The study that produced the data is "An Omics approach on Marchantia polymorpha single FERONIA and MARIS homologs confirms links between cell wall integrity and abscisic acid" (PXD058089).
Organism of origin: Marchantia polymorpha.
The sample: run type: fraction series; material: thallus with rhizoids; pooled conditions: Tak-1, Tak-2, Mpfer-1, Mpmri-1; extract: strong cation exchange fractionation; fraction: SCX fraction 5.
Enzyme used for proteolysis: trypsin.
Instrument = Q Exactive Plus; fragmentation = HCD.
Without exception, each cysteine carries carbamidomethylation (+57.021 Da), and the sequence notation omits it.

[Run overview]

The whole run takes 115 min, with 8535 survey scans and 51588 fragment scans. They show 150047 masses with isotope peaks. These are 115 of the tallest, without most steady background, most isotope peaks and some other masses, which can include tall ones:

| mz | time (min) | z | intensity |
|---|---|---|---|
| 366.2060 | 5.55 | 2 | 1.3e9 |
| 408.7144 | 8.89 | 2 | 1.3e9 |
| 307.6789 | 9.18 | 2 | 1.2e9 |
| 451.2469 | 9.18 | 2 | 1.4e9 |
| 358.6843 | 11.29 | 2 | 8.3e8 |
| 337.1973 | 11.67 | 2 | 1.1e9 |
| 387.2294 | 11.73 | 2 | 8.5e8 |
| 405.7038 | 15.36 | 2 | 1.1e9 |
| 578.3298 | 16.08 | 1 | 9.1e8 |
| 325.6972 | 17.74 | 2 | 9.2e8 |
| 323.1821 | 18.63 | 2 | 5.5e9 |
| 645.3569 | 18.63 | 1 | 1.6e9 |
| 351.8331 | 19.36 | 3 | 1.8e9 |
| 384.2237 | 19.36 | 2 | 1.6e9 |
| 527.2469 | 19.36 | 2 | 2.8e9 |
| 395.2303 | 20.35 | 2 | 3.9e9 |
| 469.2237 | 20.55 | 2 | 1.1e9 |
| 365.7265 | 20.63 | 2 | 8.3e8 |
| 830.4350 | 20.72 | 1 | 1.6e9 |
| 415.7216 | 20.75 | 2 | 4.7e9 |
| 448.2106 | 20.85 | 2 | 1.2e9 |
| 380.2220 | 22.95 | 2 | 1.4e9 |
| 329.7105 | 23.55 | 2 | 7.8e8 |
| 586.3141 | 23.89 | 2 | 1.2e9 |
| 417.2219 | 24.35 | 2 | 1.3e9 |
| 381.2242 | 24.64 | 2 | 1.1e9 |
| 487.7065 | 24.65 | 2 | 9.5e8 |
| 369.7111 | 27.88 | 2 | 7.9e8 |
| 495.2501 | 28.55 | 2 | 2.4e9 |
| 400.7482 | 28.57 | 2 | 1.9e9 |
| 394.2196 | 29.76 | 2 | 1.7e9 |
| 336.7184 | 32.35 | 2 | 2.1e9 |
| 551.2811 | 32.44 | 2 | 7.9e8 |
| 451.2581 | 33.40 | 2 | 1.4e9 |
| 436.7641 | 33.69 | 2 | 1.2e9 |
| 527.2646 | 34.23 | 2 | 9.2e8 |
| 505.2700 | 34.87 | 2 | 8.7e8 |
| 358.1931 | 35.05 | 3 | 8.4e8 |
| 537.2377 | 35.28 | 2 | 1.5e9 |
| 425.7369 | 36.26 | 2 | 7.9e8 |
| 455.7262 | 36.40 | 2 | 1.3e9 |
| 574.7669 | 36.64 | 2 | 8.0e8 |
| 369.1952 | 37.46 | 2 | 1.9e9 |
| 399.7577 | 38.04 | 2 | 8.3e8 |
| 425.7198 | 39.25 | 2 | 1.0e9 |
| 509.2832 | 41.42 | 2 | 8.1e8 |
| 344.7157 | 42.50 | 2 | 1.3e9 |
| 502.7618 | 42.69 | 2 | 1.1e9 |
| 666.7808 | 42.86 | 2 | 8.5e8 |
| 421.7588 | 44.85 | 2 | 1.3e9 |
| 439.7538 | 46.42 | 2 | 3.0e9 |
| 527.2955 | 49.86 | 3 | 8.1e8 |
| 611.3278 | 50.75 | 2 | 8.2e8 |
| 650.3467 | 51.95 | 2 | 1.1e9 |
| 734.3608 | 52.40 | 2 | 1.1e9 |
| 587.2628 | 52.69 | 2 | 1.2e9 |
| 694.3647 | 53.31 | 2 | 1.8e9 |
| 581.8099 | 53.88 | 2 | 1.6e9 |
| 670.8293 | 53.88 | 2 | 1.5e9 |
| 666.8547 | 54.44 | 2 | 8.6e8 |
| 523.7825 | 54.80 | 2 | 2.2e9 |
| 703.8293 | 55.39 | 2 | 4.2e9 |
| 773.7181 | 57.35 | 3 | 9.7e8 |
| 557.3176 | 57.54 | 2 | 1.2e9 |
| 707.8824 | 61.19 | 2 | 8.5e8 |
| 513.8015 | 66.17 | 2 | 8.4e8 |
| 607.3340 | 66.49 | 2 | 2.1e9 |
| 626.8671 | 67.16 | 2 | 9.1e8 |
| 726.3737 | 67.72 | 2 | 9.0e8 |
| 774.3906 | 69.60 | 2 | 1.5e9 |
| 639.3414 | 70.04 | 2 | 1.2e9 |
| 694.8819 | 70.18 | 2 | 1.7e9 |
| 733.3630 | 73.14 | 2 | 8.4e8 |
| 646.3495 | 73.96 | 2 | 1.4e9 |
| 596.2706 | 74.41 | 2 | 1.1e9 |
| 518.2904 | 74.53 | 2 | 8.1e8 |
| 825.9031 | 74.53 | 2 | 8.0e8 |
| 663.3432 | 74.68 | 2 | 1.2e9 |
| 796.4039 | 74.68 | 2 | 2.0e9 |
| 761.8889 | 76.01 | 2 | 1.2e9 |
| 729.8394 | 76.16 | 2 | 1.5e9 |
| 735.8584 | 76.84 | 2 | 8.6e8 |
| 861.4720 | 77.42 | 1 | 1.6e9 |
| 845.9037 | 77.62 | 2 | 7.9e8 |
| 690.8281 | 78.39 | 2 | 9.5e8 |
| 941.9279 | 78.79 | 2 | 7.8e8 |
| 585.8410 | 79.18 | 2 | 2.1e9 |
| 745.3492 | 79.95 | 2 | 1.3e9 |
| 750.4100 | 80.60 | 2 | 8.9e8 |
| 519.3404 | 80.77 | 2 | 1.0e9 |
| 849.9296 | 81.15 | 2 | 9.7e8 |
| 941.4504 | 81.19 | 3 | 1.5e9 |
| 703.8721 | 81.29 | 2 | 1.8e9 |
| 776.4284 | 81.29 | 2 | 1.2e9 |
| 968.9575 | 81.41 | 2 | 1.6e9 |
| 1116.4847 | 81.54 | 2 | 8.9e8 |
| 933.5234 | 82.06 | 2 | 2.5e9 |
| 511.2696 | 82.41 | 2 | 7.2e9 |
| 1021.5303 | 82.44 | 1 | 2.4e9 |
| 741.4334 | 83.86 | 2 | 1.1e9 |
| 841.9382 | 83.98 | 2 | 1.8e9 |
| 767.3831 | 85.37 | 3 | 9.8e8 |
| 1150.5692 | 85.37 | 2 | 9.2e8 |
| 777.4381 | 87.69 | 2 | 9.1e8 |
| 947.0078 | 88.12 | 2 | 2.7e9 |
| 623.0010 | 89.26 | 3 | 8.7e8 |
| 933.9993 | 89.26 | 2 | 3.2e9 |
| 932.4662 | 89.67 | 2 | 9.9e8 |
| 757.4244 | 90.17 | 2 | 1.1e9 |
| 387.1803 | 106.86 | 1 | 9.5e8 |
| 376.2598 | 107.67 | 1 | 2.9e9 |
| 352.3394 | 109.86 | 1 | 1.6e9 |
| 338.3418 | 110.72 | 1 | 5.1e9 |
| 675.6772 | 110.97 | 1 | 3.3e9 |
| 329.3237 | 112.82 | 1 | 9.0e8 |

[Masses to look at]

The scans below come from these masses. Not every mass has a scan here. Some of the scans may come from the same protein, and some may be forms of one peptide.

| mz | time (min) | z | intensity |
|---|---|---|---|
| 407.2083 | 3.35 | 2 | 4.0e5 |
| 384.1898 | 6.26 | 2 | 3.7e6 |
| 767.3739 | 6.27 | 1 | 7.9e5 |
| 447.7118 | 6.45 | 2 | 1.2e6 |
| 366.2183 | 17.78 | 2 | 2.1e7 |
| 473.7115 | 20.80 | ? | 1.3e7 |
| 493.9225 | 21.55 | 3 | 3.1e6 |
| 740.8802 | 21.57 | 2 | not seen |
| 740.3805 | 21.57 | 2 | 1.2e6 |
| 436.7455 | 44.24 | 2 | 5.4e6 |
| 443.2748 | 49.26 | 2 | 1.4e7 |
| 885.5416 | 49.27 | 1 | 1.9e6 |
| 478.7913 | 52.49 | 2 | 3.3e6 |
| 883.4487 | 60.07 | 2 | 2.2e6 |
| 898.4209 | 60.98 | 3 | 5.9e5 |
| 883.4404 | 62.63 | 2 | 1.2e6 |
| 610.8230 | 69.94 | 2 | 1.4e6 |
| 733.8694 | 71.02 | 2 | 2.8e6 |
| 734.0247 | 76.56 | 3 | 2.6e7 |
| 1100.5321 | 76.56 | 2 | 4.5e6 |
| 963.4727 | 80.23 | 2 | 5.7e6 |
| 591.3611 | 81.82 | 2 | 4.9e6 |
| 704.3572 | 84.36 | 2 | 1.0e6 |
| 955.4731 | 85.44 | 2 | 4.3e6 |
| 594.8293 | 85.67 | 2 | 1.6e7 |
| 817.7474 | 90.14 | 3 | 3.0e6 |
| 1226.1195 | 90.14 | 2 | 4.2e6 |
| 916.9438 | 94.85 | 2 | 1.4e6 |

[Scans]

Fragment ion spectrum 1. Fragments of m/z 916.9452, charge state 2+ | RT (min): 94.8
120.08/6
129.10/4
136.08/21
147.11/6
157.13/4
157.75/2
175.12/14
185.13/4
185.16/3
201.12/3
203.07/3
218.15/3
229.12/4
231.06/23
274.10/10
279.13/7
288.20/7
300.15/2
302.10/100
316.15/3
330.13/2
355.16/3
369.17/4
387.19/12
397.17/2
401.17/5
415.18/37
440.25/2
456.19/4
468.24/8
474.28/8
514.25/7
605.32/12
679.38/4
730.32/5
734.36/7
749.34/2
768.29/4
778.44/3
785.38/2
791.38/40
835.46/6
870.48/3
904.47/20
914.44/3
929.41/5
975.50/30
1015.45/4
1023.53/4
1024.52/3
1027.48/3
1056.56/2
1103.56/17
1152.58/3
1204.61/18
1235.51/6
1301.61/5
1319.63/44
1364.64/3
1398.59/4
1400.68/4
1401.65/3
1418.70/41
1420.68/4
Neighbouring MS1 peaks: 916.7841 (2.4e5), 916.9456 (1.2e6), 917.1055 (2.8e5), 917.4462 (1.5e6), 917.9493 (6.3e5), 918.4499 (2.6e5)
Fragment annotation:
157.13: int AI-CO
175.12: y1
185.13: int AI
203.07: a2
231.06: b2
274.10: a3
288.20: y2
300.15: int DAI
302.10: b3
316.15: int VDT
387.19: a4
397.17: b4-H2O
415.18: b4
474.28: y3
514.25: b5
605.32: y4
730.32: b7
734.36: y5
791.38: y6
904.47: y7
929.41: b9
975.50: y8
1103.56: y9
1204.61: y10
1319.63: y11
1418.70: y12
Rank 1: DDAIVDTQALGEMWLR
ID confidence: near certain
Source protein: SEC7 domain-containing protein (AXG93_2446s1170, A0A176W8N8)

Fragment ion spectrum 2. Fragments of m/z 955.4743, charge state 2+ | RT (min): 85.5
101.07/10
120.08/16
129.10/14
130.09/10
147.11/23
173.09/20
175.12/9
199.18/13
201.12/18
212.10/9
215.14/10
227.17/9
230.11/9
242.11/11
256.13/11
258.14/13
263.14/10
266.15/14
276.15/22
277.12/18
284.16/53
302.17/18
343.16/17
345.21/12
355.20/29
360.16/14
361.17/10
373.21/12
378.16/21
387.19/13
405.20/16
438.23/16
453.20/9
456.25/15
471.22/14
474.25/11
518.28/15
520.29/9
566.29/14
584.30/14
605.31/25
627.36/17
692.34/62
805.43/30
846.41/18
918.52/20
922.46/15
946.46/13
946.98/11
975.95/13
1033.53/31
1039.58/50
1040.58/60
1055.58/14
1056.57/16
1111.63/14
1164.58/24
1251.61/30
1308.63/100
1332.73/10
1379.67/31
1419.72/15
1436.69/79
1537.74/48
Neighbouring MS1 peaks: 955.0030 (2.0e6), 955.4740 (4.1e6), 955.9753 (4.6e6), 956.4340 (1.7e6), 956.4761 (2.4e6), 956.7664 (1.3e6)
Fragment annotation:
129.10: y1-H2O
130.09: y1-NH3
147.11: y1
173.09: int TA
199.18: int LL-CO
201.12: b2
212.10: int ATG-H2O
227.17: int LL
230.11: int ATG
258.14: y2-H2O
276.15: y2
284.16: b3-H2O
302.17: b3
345.21: a4
355.20: b4-H2O
360.16: int MDL
373.21: b4
387.19: y3-H2O
405.20: y3
456.25: b5-H2O
474.25: b5
518.28: y4
584.30: b7-H2O
605.31: y5
692.34: y6
805.43: y7
846.41: y17-H2O²⁺
918.52: y8
946.46: parent-H2O²⁺
1033.53: y9
1164.58: y10
1251.61: y11
1308.63: y12
1379.67: y13
1436.69: y14
1537.74: y15
Rank 1: LSTATGAGSMDLLSSLEEK
ID confidence: near certain
Source protein: Folylpolyglutamate synthase (Mp_5g23700, A0AAF6BLK3)

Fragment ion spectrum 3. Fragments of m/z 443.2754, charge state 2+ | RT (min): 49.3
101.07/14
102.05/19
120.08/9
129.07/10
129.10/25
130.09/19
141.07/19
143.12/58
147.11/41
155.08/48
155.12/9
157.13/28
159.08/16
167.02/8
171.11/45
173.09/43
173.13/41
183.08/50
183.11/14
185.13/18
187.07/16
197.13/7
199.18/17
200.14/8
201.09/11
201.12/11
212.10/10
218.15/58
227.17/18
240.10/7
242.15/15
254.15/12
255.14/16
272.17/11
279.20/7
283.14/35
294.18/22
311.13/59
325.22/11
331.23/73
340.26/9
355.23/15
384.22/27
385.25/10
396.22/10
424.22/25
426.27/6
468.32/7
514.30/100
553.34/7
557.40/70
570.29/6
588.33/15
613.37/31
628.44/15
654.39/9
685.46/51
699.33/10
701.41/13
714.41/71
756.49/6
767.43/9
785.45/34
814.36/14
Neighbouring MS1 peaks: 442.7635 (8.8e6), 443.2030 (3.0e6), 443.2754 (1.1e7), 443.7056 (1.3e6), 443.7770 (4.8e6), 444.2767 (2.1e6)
Fragment annotation:
102.05: a1
129.10: y1-H2O
130.09: y1-NH3
147.11: y1
173.09: a2
183.08: b2-H2O
200.14: y2-H2O
201.09: b2
201.12: y2-NH3
218.15: y2
240.10: b3-H2O
242.15: int GAL
279.20: y5²⁺
311.13: b4-H2O
331.23: y3
340.26: int LIL
355.23: int GALI
424.22: b5-H2O
557.40: y5
628.44: y6
685.46: y7
756.49: y8
Rank 1: EAGALILAK
ID confidence: near certain
Source protein: Inositol-1-monophosphatase (AXG93_960s1130, A0A176VF29)

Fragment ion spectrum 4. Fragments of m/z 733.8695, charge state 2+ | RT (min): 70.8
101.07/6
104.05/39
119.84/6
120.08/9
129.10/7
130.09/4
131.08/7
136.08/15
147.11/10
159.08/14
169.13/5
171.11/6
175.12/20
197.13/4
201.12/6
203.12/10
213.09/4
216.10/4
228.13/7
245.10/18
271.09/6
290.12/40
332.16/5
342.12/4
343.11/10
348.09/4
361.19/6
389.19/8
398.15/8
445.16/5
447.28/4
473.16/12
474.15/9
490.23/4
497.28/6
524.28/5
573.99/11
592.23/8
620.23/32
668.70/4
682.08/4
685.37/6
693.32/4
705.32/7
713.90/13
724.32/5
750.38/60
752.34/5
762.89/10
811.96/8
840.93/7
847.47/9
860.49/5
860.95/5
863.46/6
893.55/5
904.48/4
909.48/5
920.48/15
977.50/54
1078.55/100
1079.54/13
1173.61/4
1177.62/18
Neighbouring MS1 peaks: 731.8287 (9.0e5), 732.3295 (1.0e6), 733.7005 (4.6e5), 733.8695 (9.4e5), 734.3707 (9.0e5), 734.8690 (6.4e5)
Fragment annotation:
104.05: M immonium
131.08: a2
136.08: Y immonium
159.08: b2
171.11: int GL
175.12: y1
201.12: int VT
216.10: int TGG
228.13: int GGL
290.12: b3
332.16: int MVT
361.19: a4
389.19: b4
490.23: b5
524.28: y4
750.38: y6
863.46: y7
920.48: y8
977.50: y9
1078.55: y10
1177.62: y11
Rank 1: SAMVTGGLPESYVR
ID confidence: near certain
Source protein: Folylpolyglutamate synthase (Mp_5g23700, A0AAF6BLK3)

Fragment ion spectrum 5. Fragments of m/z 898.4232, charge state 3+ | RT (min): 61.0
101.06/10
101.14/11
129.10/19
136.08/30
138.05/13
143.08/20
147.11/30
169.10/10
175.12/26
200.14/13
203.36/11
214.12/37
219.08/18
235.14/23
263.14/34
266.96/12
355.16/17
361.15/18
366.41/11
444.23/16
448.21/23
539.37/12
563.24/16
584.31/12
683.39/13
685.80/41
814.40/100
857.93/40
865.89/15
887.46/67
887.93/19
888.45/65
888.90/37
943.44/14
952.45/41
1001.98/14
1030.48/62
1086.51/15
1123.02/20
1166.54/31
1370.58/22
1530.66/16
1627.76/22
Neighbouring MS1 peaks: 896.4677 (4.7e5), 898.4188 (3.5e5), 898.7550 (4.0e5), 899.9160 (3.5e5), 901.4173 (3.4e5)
Fragment annotation: none
Rank 1: unidentified

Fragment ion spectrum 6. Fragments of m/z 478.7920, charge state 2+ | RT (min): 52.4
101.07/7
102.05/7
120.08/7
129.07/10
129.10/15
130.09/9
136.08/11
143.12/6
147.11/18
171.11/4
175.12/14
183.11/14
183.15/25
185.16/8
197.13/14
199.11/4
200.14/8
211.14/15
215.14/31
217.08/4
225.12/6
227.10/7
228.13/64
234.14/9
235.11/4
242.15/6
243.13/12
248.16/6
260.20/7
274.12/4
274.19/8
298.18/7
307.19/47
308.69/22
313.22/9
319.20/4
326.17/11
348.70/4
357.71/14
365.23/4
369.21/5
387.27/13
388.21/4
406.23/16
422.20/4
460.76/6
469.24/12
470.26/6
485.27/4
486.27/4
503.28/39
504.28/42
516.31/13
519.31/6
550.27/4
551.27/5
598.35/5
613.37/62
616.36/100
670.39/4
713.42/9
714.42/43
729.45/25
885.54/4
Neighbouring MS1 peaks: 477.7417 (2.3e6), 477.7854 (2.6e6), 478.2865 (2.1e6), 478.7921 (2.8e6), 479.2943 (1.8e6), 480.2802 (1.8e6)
Fragment annotation:
101.07: a2
129.07: b2
129.10: y1-H2O
130.09: y1-NH3
147.11: y1
200.14: a3
228.13: b3
248.16: y2
298.18: int PIS
308.69: y6²⁺
319.20: y3
365.23: y7²⁺
369.21: int PISA
406.23: y4
470.26: int PISAT
519.31: y5
598.35: y6-H2O
616.36: y6
729.45: y7
885.54: y9
Rank 1: AGVLPISATK
ID confidence: near certain
Source protein: FAD-binding domain-containing protein (AXG93_3105s1100, A0A176WKP4)

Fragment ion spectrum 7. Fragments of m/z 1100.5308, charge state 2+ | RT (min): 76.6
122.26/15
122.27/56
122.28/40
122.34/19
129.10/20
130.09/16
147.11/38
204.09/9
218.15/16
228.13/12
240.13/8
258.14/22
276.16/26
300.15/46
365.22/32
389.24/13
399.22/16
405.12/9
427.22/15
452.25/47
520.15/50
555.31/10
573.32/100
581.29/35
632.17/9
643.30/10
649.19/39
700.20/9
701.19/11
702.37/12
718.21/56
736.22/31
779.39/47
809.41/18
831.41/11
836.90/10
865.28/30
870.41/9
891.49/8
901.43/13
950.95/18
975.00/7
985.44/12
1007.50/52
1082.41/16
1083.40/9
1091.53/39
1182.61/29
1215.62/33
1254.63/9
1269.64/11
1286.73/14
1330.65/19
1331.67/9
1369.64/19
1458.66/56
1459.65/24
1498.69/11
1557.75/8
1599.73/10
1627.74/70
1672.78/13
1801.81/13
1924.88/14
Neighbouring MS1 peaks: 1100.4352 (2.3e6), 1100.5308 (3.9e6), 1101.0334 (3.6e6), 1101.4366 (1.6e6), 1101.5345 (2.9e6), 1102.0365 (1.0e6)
Fragment annotation:
129.10: y1-H2O
130.09: y1-NH3
147.11: y1
228.13: int NL
258.14: y2-H2O
276.16: y2
300.15: b3
389.24: y3
399.22: b4
427.22: int EPSL
555.31: y5-H2O
573.32: y5
643.30: b6
702.37: y6
779.39: y13²⁺
831.41: y7
836.90: y14²⁺
870.41: b8
901.43: y15²⁺
950.95: y16²⁺
985.44: b9
1007.50: y17²⁺
1091.53: parent-H2O²⁺
1215.62: y10
1254.63: b11
1330.65: y11
1369.64: b12
1498.69: b13
1557.75: y13
1627.74: b14
1672.78: y14
1801.81: y15
1924.88: b17
Rank 1: ADIVEDNLDLRDEEPSLEK
ID confidence: near certain
Source protein: Folylpolyglutamate synthase (Mp_5g23700, A0AAF6BLK3)

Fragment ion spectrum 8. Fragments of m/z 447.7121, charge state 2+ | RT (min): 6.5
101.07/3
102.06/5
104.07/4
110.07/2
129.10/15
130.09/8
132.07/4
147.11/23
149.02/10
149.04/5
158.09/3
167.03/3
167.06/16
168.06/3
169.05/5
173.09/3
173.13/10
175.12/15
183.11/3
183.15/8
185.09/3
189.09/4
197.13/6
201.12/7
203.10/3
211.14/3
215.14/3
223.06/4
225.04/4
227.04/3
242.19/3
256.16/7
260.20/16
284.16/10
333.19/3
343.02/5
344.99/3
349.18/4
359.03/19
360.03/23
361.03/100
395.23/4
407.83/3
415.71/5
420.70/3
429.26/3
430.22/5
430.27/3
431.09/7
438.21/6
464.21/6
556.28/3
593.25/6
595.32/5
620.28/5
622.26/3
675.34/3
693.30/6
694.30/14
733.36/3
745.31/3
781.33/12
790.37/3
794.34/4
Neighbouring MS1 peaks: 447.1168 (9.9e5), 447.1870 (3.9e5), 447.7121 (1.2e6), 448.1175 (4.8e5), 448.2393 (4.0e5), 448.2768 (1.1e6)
Fragment annotation:
102.06: E immonium
158.09: y1-NH3
173.13: a2
175.12: y1
183.11: b2-H2O
201.12: b2
284.16: b3-H2O
349.18: y3
464.21: y4
593.25: y5
694.30: y6
781.33: y7
Rank 1: LSTEDSSR
ID confidence: near certain
Source protein: SEC7 domain-containing protein (AXG93_2446s1170, A0A176W8N8)

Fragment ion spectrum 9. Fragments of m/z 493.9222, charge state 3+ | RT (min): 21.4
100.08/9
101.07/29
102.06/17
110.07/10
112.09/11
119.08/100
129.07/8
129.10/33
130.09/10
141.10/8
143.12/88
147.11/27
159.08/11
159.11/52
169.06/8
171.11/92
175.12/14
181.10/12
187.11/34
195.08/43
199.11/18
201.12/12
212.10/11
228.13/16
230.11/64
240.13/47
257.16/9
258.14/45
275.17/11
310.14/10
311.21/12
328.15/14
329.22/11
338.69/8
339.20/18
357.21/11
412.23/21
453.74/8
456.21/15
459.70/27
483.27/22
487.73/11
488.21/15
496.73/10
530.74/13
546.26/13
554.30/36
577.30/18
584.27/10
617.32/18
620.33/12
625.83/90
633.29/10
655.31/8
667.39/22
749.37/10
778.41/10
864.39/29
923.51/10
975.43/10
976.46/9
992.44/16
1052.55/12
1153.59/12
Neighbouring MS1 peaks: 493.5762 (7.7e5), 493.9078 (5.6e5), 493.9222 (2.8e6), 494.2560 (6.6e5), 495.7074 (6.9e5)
Fragment annotation:
101.07: Q immonium
102.06: E immonium
110.07: H immonium
129.10: y1-H2O
130.09: y1-NH3
147.11: y1
212.10: b2-H2O
230.11: b2
257.16: y2-H2O
258.14: y2-NH3
275.17: y2
310.14: b3-NH3
328.15: int PTE
412.23: y3
453.74: y8-NH3²⁺
456.21: int QPTE
483.27: y4
554.30: y5
577.30: y10²⁺
584.27: int PTEQQ
617.32: y11-NH3²⁺
625.83: y11²⁺
667.39: y6
778.41: y7-NH3
923.51: y8
1052.55: y9
1153.59: y10
Rank 1: TQPTEQQLAAHQK
ID confidence: near certain
Source protein: SEC7 domain-containing protein (AXG93_2446s1170, A0A176W8N8)

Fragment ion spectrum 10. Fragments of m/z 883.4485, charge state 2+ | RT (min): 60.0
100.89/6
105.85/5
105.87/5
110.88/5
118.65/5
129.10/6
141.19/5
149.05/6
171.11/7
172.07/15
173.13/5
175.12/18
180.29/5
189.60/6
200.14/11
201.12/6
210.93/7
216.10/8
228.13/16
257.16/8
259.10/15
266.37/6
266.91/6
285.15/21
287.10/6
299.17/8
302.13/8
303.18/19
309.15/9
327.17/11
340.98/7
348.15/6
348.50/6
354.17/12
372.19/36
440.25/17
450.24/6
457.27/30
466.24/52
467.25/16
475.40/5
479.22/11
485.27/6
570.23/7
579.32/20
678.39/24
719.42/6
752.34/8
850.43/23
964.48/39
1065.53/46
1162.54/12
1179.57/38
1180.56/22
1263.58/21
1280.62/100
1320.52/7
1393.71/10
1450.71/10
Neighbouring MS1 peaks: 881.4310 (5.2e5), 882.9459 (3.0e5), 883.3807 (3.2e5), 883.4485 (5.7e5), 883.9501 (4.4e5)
Fragment annotation:
171.11: int GI
172.07: int NG
173.13: a2
175.12: y1
201.12: b2
216.10: int TN
259.10: int SNG
285.15: int NGI
287.10: int NGD
303.18: y2
354.17: b4-H2O
372.19: b4
457.27: a5
466.24: y3
485.27: b5
579.32: y4
678.39: y5
850.43: y7
964.48: y8
1065.53: y9
1162.54: y10-NH3
1179.57: y10
1263.58: y11-NH3
1280.62: y11
1393.71: y12
1450.71: y13
Rank 1: LSNGITNTNGDVIYQR with an M+1 precursor
ID confidence: near certain
Source protein: Folylpolyglutamate synthase (Mp_5g23700, A0AAF6BLK3)

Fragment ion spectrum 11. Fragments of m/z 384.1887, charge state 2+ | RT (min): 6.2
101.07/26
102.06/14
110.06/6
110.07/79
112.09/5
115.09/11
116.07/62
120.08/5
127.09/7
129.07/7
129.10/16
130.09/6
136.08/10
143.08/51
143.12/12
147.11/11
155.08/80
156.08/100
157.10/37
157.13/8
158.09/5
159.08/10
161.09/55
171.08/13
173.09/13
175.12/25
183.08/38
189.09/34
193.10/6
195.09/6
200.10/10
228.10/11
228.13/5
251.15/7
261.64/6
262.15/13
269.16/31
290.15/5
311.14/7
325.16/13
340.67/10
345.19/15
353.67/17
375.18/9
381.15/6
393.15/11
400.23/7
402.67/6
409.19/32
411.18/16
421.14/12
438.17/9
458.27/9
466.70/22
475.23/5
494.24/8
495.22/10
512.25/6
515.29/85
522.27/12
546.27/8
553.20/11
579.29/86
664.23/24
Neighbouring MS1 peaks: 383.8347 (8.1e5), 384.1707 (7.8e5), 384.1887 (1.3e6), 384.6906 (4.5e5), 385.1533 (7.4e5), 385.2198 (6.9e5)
Fragment annotation:
112.09: R-NH3 immonium
158.09: y1-NH3
161.09: a2
171.08: b2-H2O
175.12: y1
189.09: b2
228.10: b3-H2O
261.64: y4²⁺
262.15: y2
290.15: y5²⁺
340.67: y6²⁺
345.19: y3-CH4SO
375.18: parent-H2O²⁺
409.19: y3
458.27: y4-CH4SO
515.29: y5-CH4SO
522.27: y4
579.29: y5
Rank 1: STGLM(ox)SR
ID confidence: very likely
Source protein: SEC7 domain-containing protein (AXG93_2446s1170, A0A176W8N8)

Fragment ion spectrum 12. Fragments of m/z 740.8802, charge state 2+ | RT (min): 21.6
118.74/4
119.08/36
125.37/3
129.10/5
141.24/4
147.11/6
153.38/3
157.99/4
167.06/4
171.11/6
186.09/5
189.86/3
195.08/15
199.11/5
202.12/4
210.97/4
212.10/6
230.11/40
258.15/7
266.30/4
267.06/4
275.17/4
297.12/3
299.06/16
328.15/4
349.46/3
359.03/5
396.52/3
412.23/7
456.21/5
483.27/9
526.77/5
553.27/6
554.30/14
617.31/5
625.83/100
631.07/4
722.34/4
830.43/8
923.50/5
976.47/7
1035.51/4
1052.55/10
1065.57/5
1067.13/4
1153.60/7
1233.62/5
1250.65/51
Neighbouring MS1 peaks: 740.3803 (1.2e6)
Fragment annotation:
129.10: y1-H2O
147.11: y1
171.11: int PT-CO
199.11: int PT
202.12: a2
212.10: b2-H2O
230.11: b2
258.15: y2-NH3
275.17: y2
328.15: int PTE
412.23: y3
456.21: int QPTE
483.27: y4
526.77: y9²⁺
554.30: y5
617.31: y11-NH3²⁺
625.83: y11²⁺
923.50: y8
1035.51: y9-NH3
1052.55: y9
1153.60: y10
1233.62: y11-NH3
1250.65: y11
Rank 1: TQPTEQQLAAHQK with an M+1 precursor
ID confidence: near certain
Source protein: SEC7 domain-containing protein (AXG93_2446s1170, A0A176W8N8)

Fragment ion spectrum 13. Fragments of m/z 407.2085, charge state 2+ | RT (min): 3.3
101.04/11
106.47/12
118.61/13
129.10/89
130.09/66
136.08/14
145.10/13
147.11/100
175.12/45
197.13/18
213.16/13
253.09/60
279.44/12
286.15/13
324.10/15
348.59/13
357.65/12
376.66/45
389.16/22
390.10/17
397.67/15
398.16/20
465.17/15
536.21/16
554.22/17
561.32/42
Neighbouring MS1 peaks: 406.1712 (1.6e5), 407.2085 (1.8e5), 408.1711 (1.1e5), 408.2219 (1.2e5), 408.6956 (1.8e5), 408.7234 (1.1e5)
Fragment annotation:
129.10: y1-H2O
130.09: y1-NH3
147.11: y1
253.09: b2
465.17: b4-H2O
536.21: b5-H2O
554.22: b5
561.32: y5
Rank 1: DHETALK
ID confidence: very likely
Source protein: Cdc23 domain-containing protein (Mp_3g23310, A0AAF6B3X3)

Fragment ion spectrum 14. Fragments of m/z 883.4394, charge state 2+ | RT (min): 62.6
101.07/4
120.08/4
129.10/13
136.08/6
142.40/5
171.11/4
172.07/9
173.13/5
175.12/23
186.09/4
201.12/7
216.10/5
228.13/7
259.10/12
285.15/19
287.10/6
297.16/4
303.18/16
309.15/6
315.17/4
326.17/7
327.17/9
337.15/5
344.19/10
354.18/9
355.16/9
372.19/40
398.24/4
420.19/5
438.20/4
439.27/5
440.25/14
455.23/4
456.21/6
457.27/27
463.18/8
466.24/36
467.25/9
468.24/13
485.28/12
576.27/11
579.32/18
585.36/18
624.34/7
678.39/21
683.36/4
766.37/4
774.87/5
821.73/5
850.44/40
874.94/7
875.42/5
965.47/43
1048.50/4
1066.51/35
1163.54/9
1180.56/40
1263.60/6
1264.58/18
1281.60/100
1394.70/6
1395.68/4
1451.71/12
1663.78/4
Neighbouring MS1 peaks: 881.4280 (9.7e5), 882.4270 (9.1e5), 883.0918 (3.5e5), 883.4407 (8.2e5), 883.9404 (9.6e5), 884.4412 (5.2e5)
Fragment annotation:
101.07: Q immonium
136.08: Y immonium
171.11: int GI
172.07: int NG
173.13: a2
175.12: y1
201.12: b2
216.10: int TN
259.10: int SNG
285.15: int NGI
297.16: b3-H2O
303.18: y2
315.17: b3
344.19: a4
354.18: b4-H2O
355.16: b4-NH3
372.19: b4
457.27: a5
466.24: y3
468.24: b5-NH3
485.28: b5
579.32: y4
678.39: y5
774.87: y14-NH3²⁺
850.44: y7
965.47: y8
1048.50: y9-H2O
1066.51: y9
1163.54: y10-NH3
1180.56: y10
1263.60: y11-H2O
1264.58: y11-NH3
1281.60: y11
1394.70: y12
1451.71: y13
Rank 1: LSNGITNTN(deam)GDVIYQR
ID confidence: near certain
Source protein: Folylpolyglutamate synthase (Mp_5g23700, A0AAF6BLK3)

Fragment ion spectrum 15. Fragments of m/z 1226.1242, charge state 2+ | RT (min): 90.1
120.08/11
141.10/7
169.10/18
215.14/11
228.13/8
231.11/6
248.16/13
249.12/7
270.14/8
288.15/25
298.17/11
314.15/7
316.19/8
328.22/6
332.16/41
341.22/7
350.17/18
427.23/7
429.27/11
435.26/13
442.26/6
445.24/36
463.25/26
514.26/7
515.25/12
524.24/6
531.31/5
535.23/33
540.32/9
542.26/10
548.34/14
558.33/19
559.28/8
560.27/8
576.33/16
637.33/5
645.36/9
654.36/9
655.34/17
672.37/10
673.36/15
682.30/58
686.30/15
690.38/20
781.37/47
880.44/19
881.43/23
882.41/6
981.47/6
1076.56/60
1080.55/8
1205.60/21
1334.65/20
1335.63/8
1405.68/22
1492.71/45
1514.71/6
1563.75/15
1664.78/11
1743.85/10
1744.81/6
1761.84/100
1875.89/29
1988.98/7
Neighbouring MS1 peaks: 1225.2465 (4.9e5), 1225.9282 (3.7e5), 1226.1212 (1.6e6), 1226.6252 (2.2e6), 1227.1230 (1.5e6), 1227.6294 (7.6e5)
Fragment annotation:
120.08: F immonium
215.14: int TL
228.13: int LN
231.11: b2-H2O
248.16: y2
249.12: b2
270.14: int PTA
298.17: int TTL-H2O
316.19: int TTL
328.22: int TLL
332.16: b3-H2O
341.22: int LLN
350.17: b3
429.27: int TTLL
435.26: a4
442.26: int TLLN
445.24: b4-H2O
463.25: b4
535.23: y5
548.34: a5
558.33: b5-H2O
576.33: b5
672.37: b6-H2O
673.36: b6-NH3
682.30: y6
690.38: b6
781.37: y7
880.44: y8
881.43: y17²⁺
1076.56: y10
1205.60: y11
1334.65: y12
1405.68: y13
1492.71: y14
1563.75: y15
1664.78: y16
1743.85: y17-H2O
1744.81: y17-NH3
1761.84: y17
1875.89: y18
1988.98: y19
Rank 1: FTTLLNPTASAEEPVVVFGDDTK
ID confidence: near certain
Source protein: SEC7 domain-containing protein (AXG93_2446s1170, A0A176W8N8)

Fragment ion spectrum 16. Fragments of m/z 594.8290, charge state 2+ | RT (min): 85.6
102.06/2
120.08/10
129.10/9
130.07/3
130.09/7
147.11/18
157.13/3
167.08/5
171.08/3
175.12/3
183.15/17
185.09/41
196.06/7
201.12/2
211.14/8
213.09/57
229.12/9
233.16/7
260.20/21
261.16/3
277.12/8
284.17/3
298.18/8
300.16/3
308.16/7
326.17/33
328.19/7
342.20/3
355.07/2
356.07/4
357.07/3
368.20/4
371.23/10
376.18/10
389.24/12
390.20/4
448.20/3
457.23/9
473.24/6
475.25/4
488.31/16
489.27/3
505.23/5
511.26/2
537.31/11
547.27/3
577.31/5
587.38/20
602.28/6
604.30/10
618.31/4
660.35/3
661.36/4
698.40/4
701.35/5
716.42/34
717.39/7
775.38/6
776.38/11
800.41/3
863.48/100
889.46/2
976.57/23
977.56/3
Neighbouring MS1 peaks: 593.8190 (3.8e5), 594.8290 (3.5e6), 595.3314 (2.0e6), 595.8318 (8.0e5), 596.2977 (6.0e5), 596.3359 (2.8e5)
Fragment annotation:
102.06: E immonium
120.08: F immonium
129.10: y1-H2O
130.09: y1-NH3
147.11: y1
183.15: int PI-CO
185.09: a2
201.12: int EV-CO
211.14: int PI
213.09: b2
229.12: int EV
233.16: int IF-CO
260.20: y2
261.16: int IF
277.12: int FE
298.18: a3
308.16: b3-H2O
326.17: b3
328.19: int EVV
342.20: int VEI
371.23: y3-H2O
376.18: int FEV
389.24: y3
390.20: int IFE
457.23: int EVVE
473.24: b4
475.25: int FEVV
488.31: y4
489.27: int IFEV
537.31: y9²⁺
587.38: y5
602.28: b5
698.40: y6-H2O
701.35: b6
716.42: y6
800.41: b7
863.48: y7
976.57: y8
Rank 1: DPIFEVVEIK
ID confidence: near certain
Source protein: Late embryogenesis abundant protein LEA-2 subgroup domain-containing protein (AXG93_1842s1200, A0A176WGH9)

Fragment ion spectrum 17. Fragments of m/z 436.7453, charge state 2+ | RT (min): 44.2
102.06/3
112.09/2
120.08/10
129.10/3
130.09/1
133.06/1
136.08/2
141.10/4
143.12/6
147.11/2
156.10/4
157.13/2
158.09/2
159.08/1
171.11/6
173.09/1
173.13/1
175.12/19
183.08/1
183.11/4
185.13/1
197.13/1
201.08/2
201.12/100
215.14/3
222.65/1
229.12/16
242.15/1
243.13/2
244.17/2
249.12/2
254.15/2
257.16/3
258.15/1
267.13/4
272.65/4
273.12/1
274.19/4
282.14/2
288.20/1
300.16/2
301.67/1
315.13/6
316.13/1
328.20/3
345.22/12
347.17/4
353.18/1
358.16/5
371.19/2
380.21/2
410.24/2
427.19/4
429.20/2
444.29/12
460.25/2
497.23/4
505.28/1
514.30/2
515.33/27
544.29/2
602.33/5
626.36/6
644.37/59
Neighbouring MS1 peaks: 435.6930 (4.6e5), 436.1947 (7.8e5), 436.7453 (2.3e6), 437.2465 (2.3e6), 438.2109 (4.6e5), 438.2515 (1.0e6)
Fragment annotation:
102.06: E immonium
112.09: R-NH3 immonium
143.12: int AV-CO
158.09: y1-NH3
171.11: int AV
173.09: int EA-CO
175.12: y1
183.08: int EA-H2O
201.08: int EA
201.12: a2
215.14: int IE-CO
222.65: y4²⁺
229.12: b2
242.15: int AVA
243.13: int IE
257.16: y2-NH3
274.19: y2
282.14: int EAV-H2O
300.16: int EAV
328.20: y3-NH3
345.22: y3
358.16: b3
371.19: int EAVA
429.20: b4
444.29: y4
515.33: y5
626.36: y6-H2O
644.37: y6
Rank 1: DIEAVAVR
ID confidence: very likely
Source protein: Inositol-1-monophosphatase (AXG93_960s1130, A0A176VF29)

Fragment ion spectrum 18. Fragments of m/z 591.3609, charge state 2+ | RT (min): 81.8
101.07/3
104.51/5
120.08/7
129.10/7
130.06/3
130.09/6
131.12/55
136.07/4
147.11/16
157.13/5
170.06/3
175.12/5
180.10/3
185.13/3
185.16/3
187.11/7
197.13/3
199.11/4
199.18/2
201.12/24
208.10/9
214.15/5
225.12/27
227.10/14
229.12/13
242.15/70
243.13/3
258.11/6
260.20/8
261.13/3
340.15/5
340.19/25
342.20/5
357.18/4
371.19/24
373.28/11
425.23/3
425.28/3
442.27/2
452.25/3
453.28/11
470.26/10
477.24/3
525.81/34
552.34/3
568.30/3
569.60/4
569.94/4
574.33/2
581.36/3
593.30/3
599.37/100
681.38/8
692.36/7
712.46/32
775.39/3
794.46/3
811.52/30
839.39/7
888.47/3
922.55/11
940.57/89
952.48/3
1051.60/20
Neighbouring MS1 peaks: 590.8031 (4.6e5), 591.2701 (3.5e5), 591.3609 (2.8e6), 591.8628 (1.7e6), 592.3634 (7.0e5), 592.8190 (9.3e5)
Fragment annotation:
101.07: Q immonium
129.10: y1-H2O
130.09: y1-NH3
147.11: y1
199.11: int PE-CO
201.12: int EV-CO
214.15: a2
225.12: b2-NH3
227.10: int PE
229.12: int EV
242.15: b2
243.13: int EL
258.11: int QE
260.20: y2
340.19: int IPE
342.20: int EVI
357.18: int QEV
371.19: b3
373.28: y3
452.25: b4-H2O
470.26: b4
525.81: y9-H2O²⁺
581.36: y5-H2O
599.37: y5
712.46: y6
811.52: y7
922.55: y8-H2O
940.57: y8
1051.60: y9-NH3
Rank 1: LQEVIPELLK
ID confidence: near certain
Source protein: SEC7 domain-containing protein (AXG93_2446s1170, A0A176W8N8)

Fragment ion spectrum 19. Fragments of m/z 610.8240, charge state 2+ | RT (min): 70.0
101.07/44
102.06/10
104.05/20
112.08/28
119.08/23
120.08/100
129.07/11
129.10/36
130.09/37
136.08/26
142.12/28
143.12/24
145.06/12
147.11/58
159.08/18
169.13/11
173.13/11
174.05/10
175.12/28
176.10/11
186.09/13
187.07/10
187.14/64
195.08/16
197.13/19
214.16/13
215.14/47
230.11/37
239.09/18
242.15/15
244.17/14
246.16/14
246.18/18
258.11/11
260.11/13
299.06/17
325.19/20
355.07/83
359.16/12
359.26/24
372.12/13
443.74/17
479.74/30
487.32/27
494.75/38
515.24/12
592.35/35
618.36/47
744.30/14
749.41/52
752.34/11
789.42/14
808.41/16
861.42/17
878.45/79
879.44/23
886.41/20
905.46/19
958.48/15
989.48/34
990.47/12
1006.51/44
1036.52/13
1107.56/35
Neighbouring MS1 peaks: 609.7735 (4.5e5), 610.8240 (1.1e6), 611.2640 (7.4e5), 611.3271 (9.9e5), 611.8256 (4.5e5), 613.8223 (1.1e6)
Fragment annotation:
101.07: Q immonium
102.06: E immonium
104.05: M immonium
129.10: y1-H2O
130.09: y1-NH3
147.11: y1
187.14: a2
197.13: b2-H2O
214.16: int QL-CO
215.14: b2
230.11: int TQ
242.15: int QL
246.18: y2
258.11: int QE
260.11: int MQ
325.19: b3-H2O
359.16: int TQE
359.26: y3
487.32: y4
494.75: y8-H2O²⁺
618.36: y5
749.41: y6
861.42: y7-NH3
878.45: y7
989.48: y8-NH3
1006.51: y8
1107.56: y9
Rank 1: ITQEMMQLVK
ID confidence: near certain
Source protein: SEC7 domain-containing protein (AXG93_2446s1170, A0A176W8N8)

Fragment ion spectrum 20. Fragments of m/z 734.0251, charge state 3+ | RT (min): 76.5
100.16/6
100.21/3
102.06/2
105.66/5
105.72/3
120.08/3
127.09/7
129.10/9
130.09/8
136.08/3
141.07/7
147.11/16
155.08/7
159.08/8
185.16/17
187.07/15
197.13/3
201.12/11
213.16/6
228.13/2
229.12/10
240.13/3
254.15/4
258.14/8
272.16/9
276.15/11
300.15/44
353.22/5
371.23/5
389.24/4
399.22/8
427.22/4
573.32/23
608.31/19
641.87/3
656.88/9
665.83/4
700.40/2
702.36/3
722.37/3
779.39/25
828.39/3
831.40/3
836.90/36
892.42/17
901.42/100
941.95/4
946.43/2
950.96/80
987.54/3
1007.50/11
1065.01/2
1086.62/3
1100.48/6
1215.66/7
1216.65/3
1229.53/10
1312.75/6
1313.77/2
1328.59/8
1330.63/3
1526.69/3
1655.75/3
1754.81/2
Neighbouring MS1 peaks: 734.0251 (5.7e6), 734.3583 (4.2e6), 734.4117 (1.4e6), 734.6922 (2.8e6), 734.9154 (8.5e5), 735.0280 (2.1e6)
Same neutral mass as scan 7, at another charge and at about the same time. Recurring here: that scan's y5, y6, y7, y13²⁺, y14²⁺, y15²⁺, y16²⁺ and y17²⁺.
Fragment annotation:
102.06: E immonium
129.10: y1-H2O
130.09: y1-NH3
147.11: y1
159.08: a2
185.16: int IV-CO
187.07: b2
201.12: int SL
213.16: int IV
228.13: int NL
229.12: int DI
258.14: y2-H2O
272.16: a3
276.15: y2
300.15: b3
371.23: y3-H2O
389.24: y3
399.22: b4
427.22: int EPSL
573.32: y5
608.31: y10²⁺
665.83: y11²⁺
702.36: y6
722.37: y12²⁺
779.39: y13²⁺
828.39: y14-NH3²⁺
831.40: y7
836.90: y14²⁺
892.42: y15-H2O²⁺
901.42: y15²⁺
941.95: y16-H2O²⁺
946.43: y8
950.96: y16²⁺
1007.50: y17²⁺
1065.01: y18²⁺
Rank 1: ADIVEDNLDLRDEEPSLEK
ID confidence: near certain
Source protein: Folylpolyglutamate synthase (Mp_5g23700, A0AAF6BLK3)

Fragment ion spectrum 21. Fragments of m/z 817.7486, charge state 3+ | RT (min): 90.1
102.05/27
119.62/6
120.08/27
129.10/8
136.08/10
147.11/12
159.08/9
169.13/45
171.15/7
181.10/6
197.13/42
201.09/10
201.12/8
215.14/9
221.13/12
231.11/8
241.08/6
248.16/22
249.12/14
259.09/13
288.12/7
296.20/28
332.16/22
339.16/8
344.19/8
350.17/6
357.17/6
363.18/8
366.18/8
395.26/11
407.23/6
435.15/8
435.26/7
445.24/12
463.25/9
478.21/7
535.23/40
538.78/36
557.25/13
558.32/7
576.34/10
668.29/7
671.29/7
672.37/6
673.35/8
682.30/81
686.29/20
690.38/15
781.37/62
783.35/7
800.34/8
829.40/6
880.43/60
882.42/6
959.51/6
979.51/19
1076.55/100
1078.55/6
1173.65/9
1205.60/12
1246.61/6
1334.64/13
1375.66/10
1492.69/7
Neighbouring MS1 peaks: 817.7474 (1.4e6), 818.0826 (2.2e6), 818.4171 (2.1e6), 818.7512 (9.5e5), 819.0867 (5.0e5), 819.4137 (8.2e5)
Same neutral mass as scan 15, at another charge and at about the same time. Shared peaks include scan 15's y5, y6, y7, y8, y10, y11, y12 and y14.
Fragment annotation:
102.05: E immonium
120.08: F immonium
129.10: y1-H2O
147.11: y1
159.08: int AS
169.13: int PV-CO
197.13: int PV
201.09: int AE
215.14: int TL
221.13: a2
231.11: b2-H2O
241.08: int EE-H2O
248.16: y2
249.12: b2
259.09: int EE
288.12: int SAE
296.20: int PVV
332.16: b3-H2O
350.17: b3
357.17: int PTAS
363.18: y3
395.26: int PVVV
435.15: int FGDD
435.26: a4
445.24: b4-H2O
463.25: b4
478.21: y4
535.23: y5
538.78: y10²⁺
557.25: int PTASAE
558.32: b5-H2O
576.34: b5
672.37: b6-H2O
673.35: b6-NH3
682.30: y6
690.38: b6
781.37: y7
880.43: y8
959.51: b9
979.51: y9
1076.55: y10
1205.60: y11
1246.61: b12
1334.64: y12
1375.66: b13
1492.69: y14
Rank 1: FTTLLNPTASAEEPVVVFGDDTK
ID confidence: near certain
Source protein: SEC7 domain-containing protein (AXG93_2446s1170, A0A176W8N8)

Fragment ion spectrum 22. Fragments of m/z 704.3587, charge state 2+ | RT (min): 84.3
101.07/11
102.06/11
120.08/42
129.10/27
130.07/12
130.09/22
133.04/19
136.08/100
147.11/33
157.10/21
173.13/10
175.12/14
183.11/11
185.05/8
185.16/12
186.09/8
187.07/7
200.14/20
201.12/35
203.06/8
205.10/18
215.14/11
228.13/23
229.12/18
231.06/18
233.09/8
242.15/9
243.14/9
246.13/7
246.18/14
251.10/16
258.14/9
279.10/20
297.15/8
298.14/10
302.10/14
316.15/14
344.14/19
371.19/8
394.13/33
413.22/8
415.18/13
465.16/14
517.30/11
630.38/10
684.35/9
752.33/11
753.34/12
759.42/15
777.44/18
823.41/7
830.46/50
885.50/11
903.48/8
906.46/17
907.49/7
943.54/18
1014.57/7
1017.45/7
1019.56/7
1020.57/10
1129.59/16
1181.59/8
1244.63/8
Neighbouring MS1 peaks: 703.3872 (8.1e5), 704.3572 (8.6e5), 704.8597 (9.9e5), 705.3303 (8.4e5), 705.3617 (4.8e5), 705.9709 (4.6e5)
Fragment annotation:
101.07: Q immonium
102.06: E immonium
129.10: y1-H2O
130.09: y1-NH3
136.08: Y immonium
147.11: y1
251.10: a2
279.10: b2
302.10: int DDA
371.19: int LEQ
394.13: b3
415.18: int DDAL
465.16: b4
517.30: y4
630.38: y5
759.42: y6
830.46: y7
943.54: y8
1014.57: y9
1129.59: y10
1244.63: y11
Rank 1: YDDALAELEQLK
ID confidence: very likely
Source protein: Cdc23 domain-containing protein (Mp_3g23310, A0AAF6B3X3)

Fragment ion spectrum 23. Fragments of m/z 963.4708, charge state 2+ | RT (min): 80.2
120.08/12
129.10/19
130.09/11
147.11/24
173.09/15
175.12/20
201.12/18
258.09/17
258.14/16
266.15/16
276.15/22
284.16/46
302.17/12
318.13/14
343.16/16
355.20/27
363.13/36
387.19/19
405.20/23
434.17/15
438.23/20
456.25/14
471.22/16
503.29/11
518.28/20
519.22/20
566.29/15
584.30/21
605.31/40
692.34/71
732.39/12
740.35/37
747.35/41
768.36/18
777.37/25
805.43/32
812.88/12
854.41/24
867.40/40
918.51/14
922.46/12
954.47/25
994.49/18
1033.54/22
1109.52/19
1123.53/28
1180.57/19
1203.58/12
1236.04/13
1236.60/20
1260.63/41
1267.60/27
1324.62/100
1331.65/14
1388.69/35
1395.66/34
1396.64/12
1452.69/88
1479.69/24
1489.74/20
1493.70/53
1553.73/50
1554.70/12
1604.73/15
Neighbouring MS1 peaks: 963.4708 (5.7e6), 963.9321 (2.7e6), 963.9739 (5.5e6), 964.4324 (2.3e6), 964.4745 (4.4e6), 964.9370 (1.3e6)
Relative to scan 2, the neutral mass is about 15.99 Da heavier. Recurring here: scan 2's y2, y3, y4, y5, y6, y7, y8 and y9. Shifted by that mass: scan 2's y10 to 1180.57, y11 to 1267.60, y12 to 1324.62, y13 to 1395.66, y14 to 1452.69.
Fragment annotation:
129.10: y1-H2O
130.09: y1-NH3
147.11: y1
173.09: int TA
201.12: b2
258.14: y2-H2O
276.15: y2
284.16: b3-H2O
302.17: b3
355.20: b4-H2O
387.19: y3-H2O
405.20: y3
456.25: b5-H2O
518.28: y4
584.30: b7-H2O
605.31: y5
692.34: y6
768.36: y15-H2O²⁺
777.37: y15²⁺
805.43: y7
812.88: y16²⁺
854.41: y17-H2O²⁺
918.51: y8
954.47: parent-H2O²⁺
1033.54: y9
1180.57: y10
1260.63: y12-CH4SO
1267.60: y11
1324.62: y12
1388.69: y14-CH4SO
1395.66: y13
1452.69: y14
1489.74: y15-CH4SO
1553.73: y15
Rank 1: LSTATGAGSM(ox)DLLSSLEEK
ID confidence: near certain
Source protein: Folylpolyglutamate synthase (Mp_5g23700, A0AAF6BLK3)

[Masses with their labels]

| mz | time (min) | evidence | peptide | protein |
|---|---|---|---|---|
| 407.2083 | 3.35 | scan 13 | DHETALK | Cdc23 domain-containing protein (A0AAF6B3X3) |
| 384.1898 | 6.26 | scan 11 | STGLM(ox)SR | SEC7 domain-containing protein (A0A176W8N8) |
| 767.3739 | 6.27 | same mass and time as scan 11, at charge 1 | STGLM(ox)SR | SEC7 domain-containing protein (A0A176W8N8) |
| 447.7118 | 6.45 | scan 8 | LSTEDSSR | SEC7 domain-containing protein (A0A176W8N8) |
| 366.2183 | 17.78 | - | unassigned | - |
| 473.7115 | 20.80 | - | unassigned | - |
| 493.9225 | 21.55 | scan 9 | TQPTEQQLAAHQK | SEC7 domain-containing protein (A0A176W8N8) |
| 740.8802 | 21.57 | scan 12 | TQPTEQQLAAHQK with an M+1 precursor | SEC7 domain-containing protein (A0A176W8N8) |
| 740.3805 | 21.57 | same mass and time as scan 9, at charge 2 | TQPTEQQLAAHQK | SEC7 domain-containing protein (A0A176W8N8) |
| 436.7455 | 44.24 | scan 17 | DIEAVAVR | Inositol-1-monophosphatase (A0A176VF29) |
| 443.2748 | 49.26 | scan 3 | EAGALILAK | Inositol-1-monophosphatase (A0A176VF29) |
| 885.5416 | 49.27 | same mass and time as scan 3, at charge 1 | EAGALILAK | Inositol-1-monophosphatase (A0A176VF29) |
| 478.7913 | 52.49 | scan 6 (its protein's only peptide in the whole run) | AGVLPISATK | FAD-binding domain-containing protein (A0A176WKP4) (rests on one peptide) |
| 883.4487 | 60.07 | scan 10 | LSNGITNTNGDVIYQR with an M+1 precursor | Folylpolyglutamate synthase (A0AAF6BLK3) |
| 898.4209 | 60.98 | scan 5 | unassigned | - |
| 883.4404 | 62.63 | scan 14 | LSNGITNTN(deam)GDVIYQR | Folylpolyglutamate synthase (A0AAF6BLK3) |
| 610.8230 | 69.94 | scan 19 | ITQEMMQLVK | SEC7 domain-containing protein (A0A176W8N8) |
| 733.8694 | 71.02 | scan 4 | SAMVTGGLPESYVR | Folylpolyglutamate synthase (A0AAF6BLK3) |
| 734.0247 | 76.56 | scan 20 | ADIVEDNLDLRDEEPSLEK | Folylpolyglutamate synthase (A0AAF6BLK3) |
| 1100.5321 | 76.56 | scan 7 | ADIVEDNLDLRDEEPSLEK | Folylpolyglutamate synthase (A0AAF6BLK3) |
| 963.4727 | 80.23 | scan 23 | LSTATGAGSM(ox)DLLSSLEEK | Folylpolyglutamate synthase (A0AAF6BLK3) |
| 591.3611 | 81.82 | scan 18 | LQEVIPELLK | SEC7 domain-containing protein (A0A176W8N8) |
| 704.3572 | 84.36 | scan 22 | YDDALAELEQLK | Cdc23 domain-containing protein (A0AAF6B3X3) |
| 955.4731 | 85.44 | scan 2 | LSTATGAGSMDLLSSLEEK | Folylpolyglutamate synthase (A0AAF6BLK3) |
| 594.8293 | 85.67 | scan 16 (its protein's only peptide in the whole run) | DPIFEVVEIK | Late embryogenesis abundant protein LEA-2 subgroup domain-containing protein (A0A176WGH9) (rests on one peptide) |
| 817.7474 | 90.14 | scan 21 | FTTLLNPTASAEEPVVVFGDDTK | SEC7 domain-containing protein (A0A176W8N8) |
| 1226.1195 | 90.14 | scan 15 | FTTLLNPTASAEEPVVVFGDDTK | SEC7 domain-containing protein (A0A176W8N8) |
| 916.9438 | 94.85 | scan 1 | DDAIVDTQALGEMWLR | SEC7 domain-containing protein (A0A176W8N8) |

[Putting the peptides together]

- Scans 1, 8, 9, 11, 12, 15, 18, 19 and 21: 7 peptides of SEC7 domain-containing protein (AXG93_2446s1170, A0A176W8N8). These scans cover residues 271-278, 890-912, 993-999, 1013-1025, 1167-1176, 1287-1302 and 1428-1437 of its 1523 residues.
- Scans 2, 4, 7, 10, 14, 20 and 23: 4 peptides of Folylpolyglutamate synthase (Mp_5g23700, A0AAF6BLK3). These scans cover residues 286-299, 310-328, 373-388 and 468-486 of its 542 residues.
- Scans 3 and 17: 2 peptides of Inositol-1-monophosphatase (AXG93_960s1130, A0A176VF29). These scans cover residues 52-59 and 63-71 of its 315 residues.
- Scans 13 and 22: 2 peptides of Cdc23 domain-containing protein (Mp_3g23310, A0AAF6B3X3). These scans cover residues 553-559 and 690-701 of its 765 residues.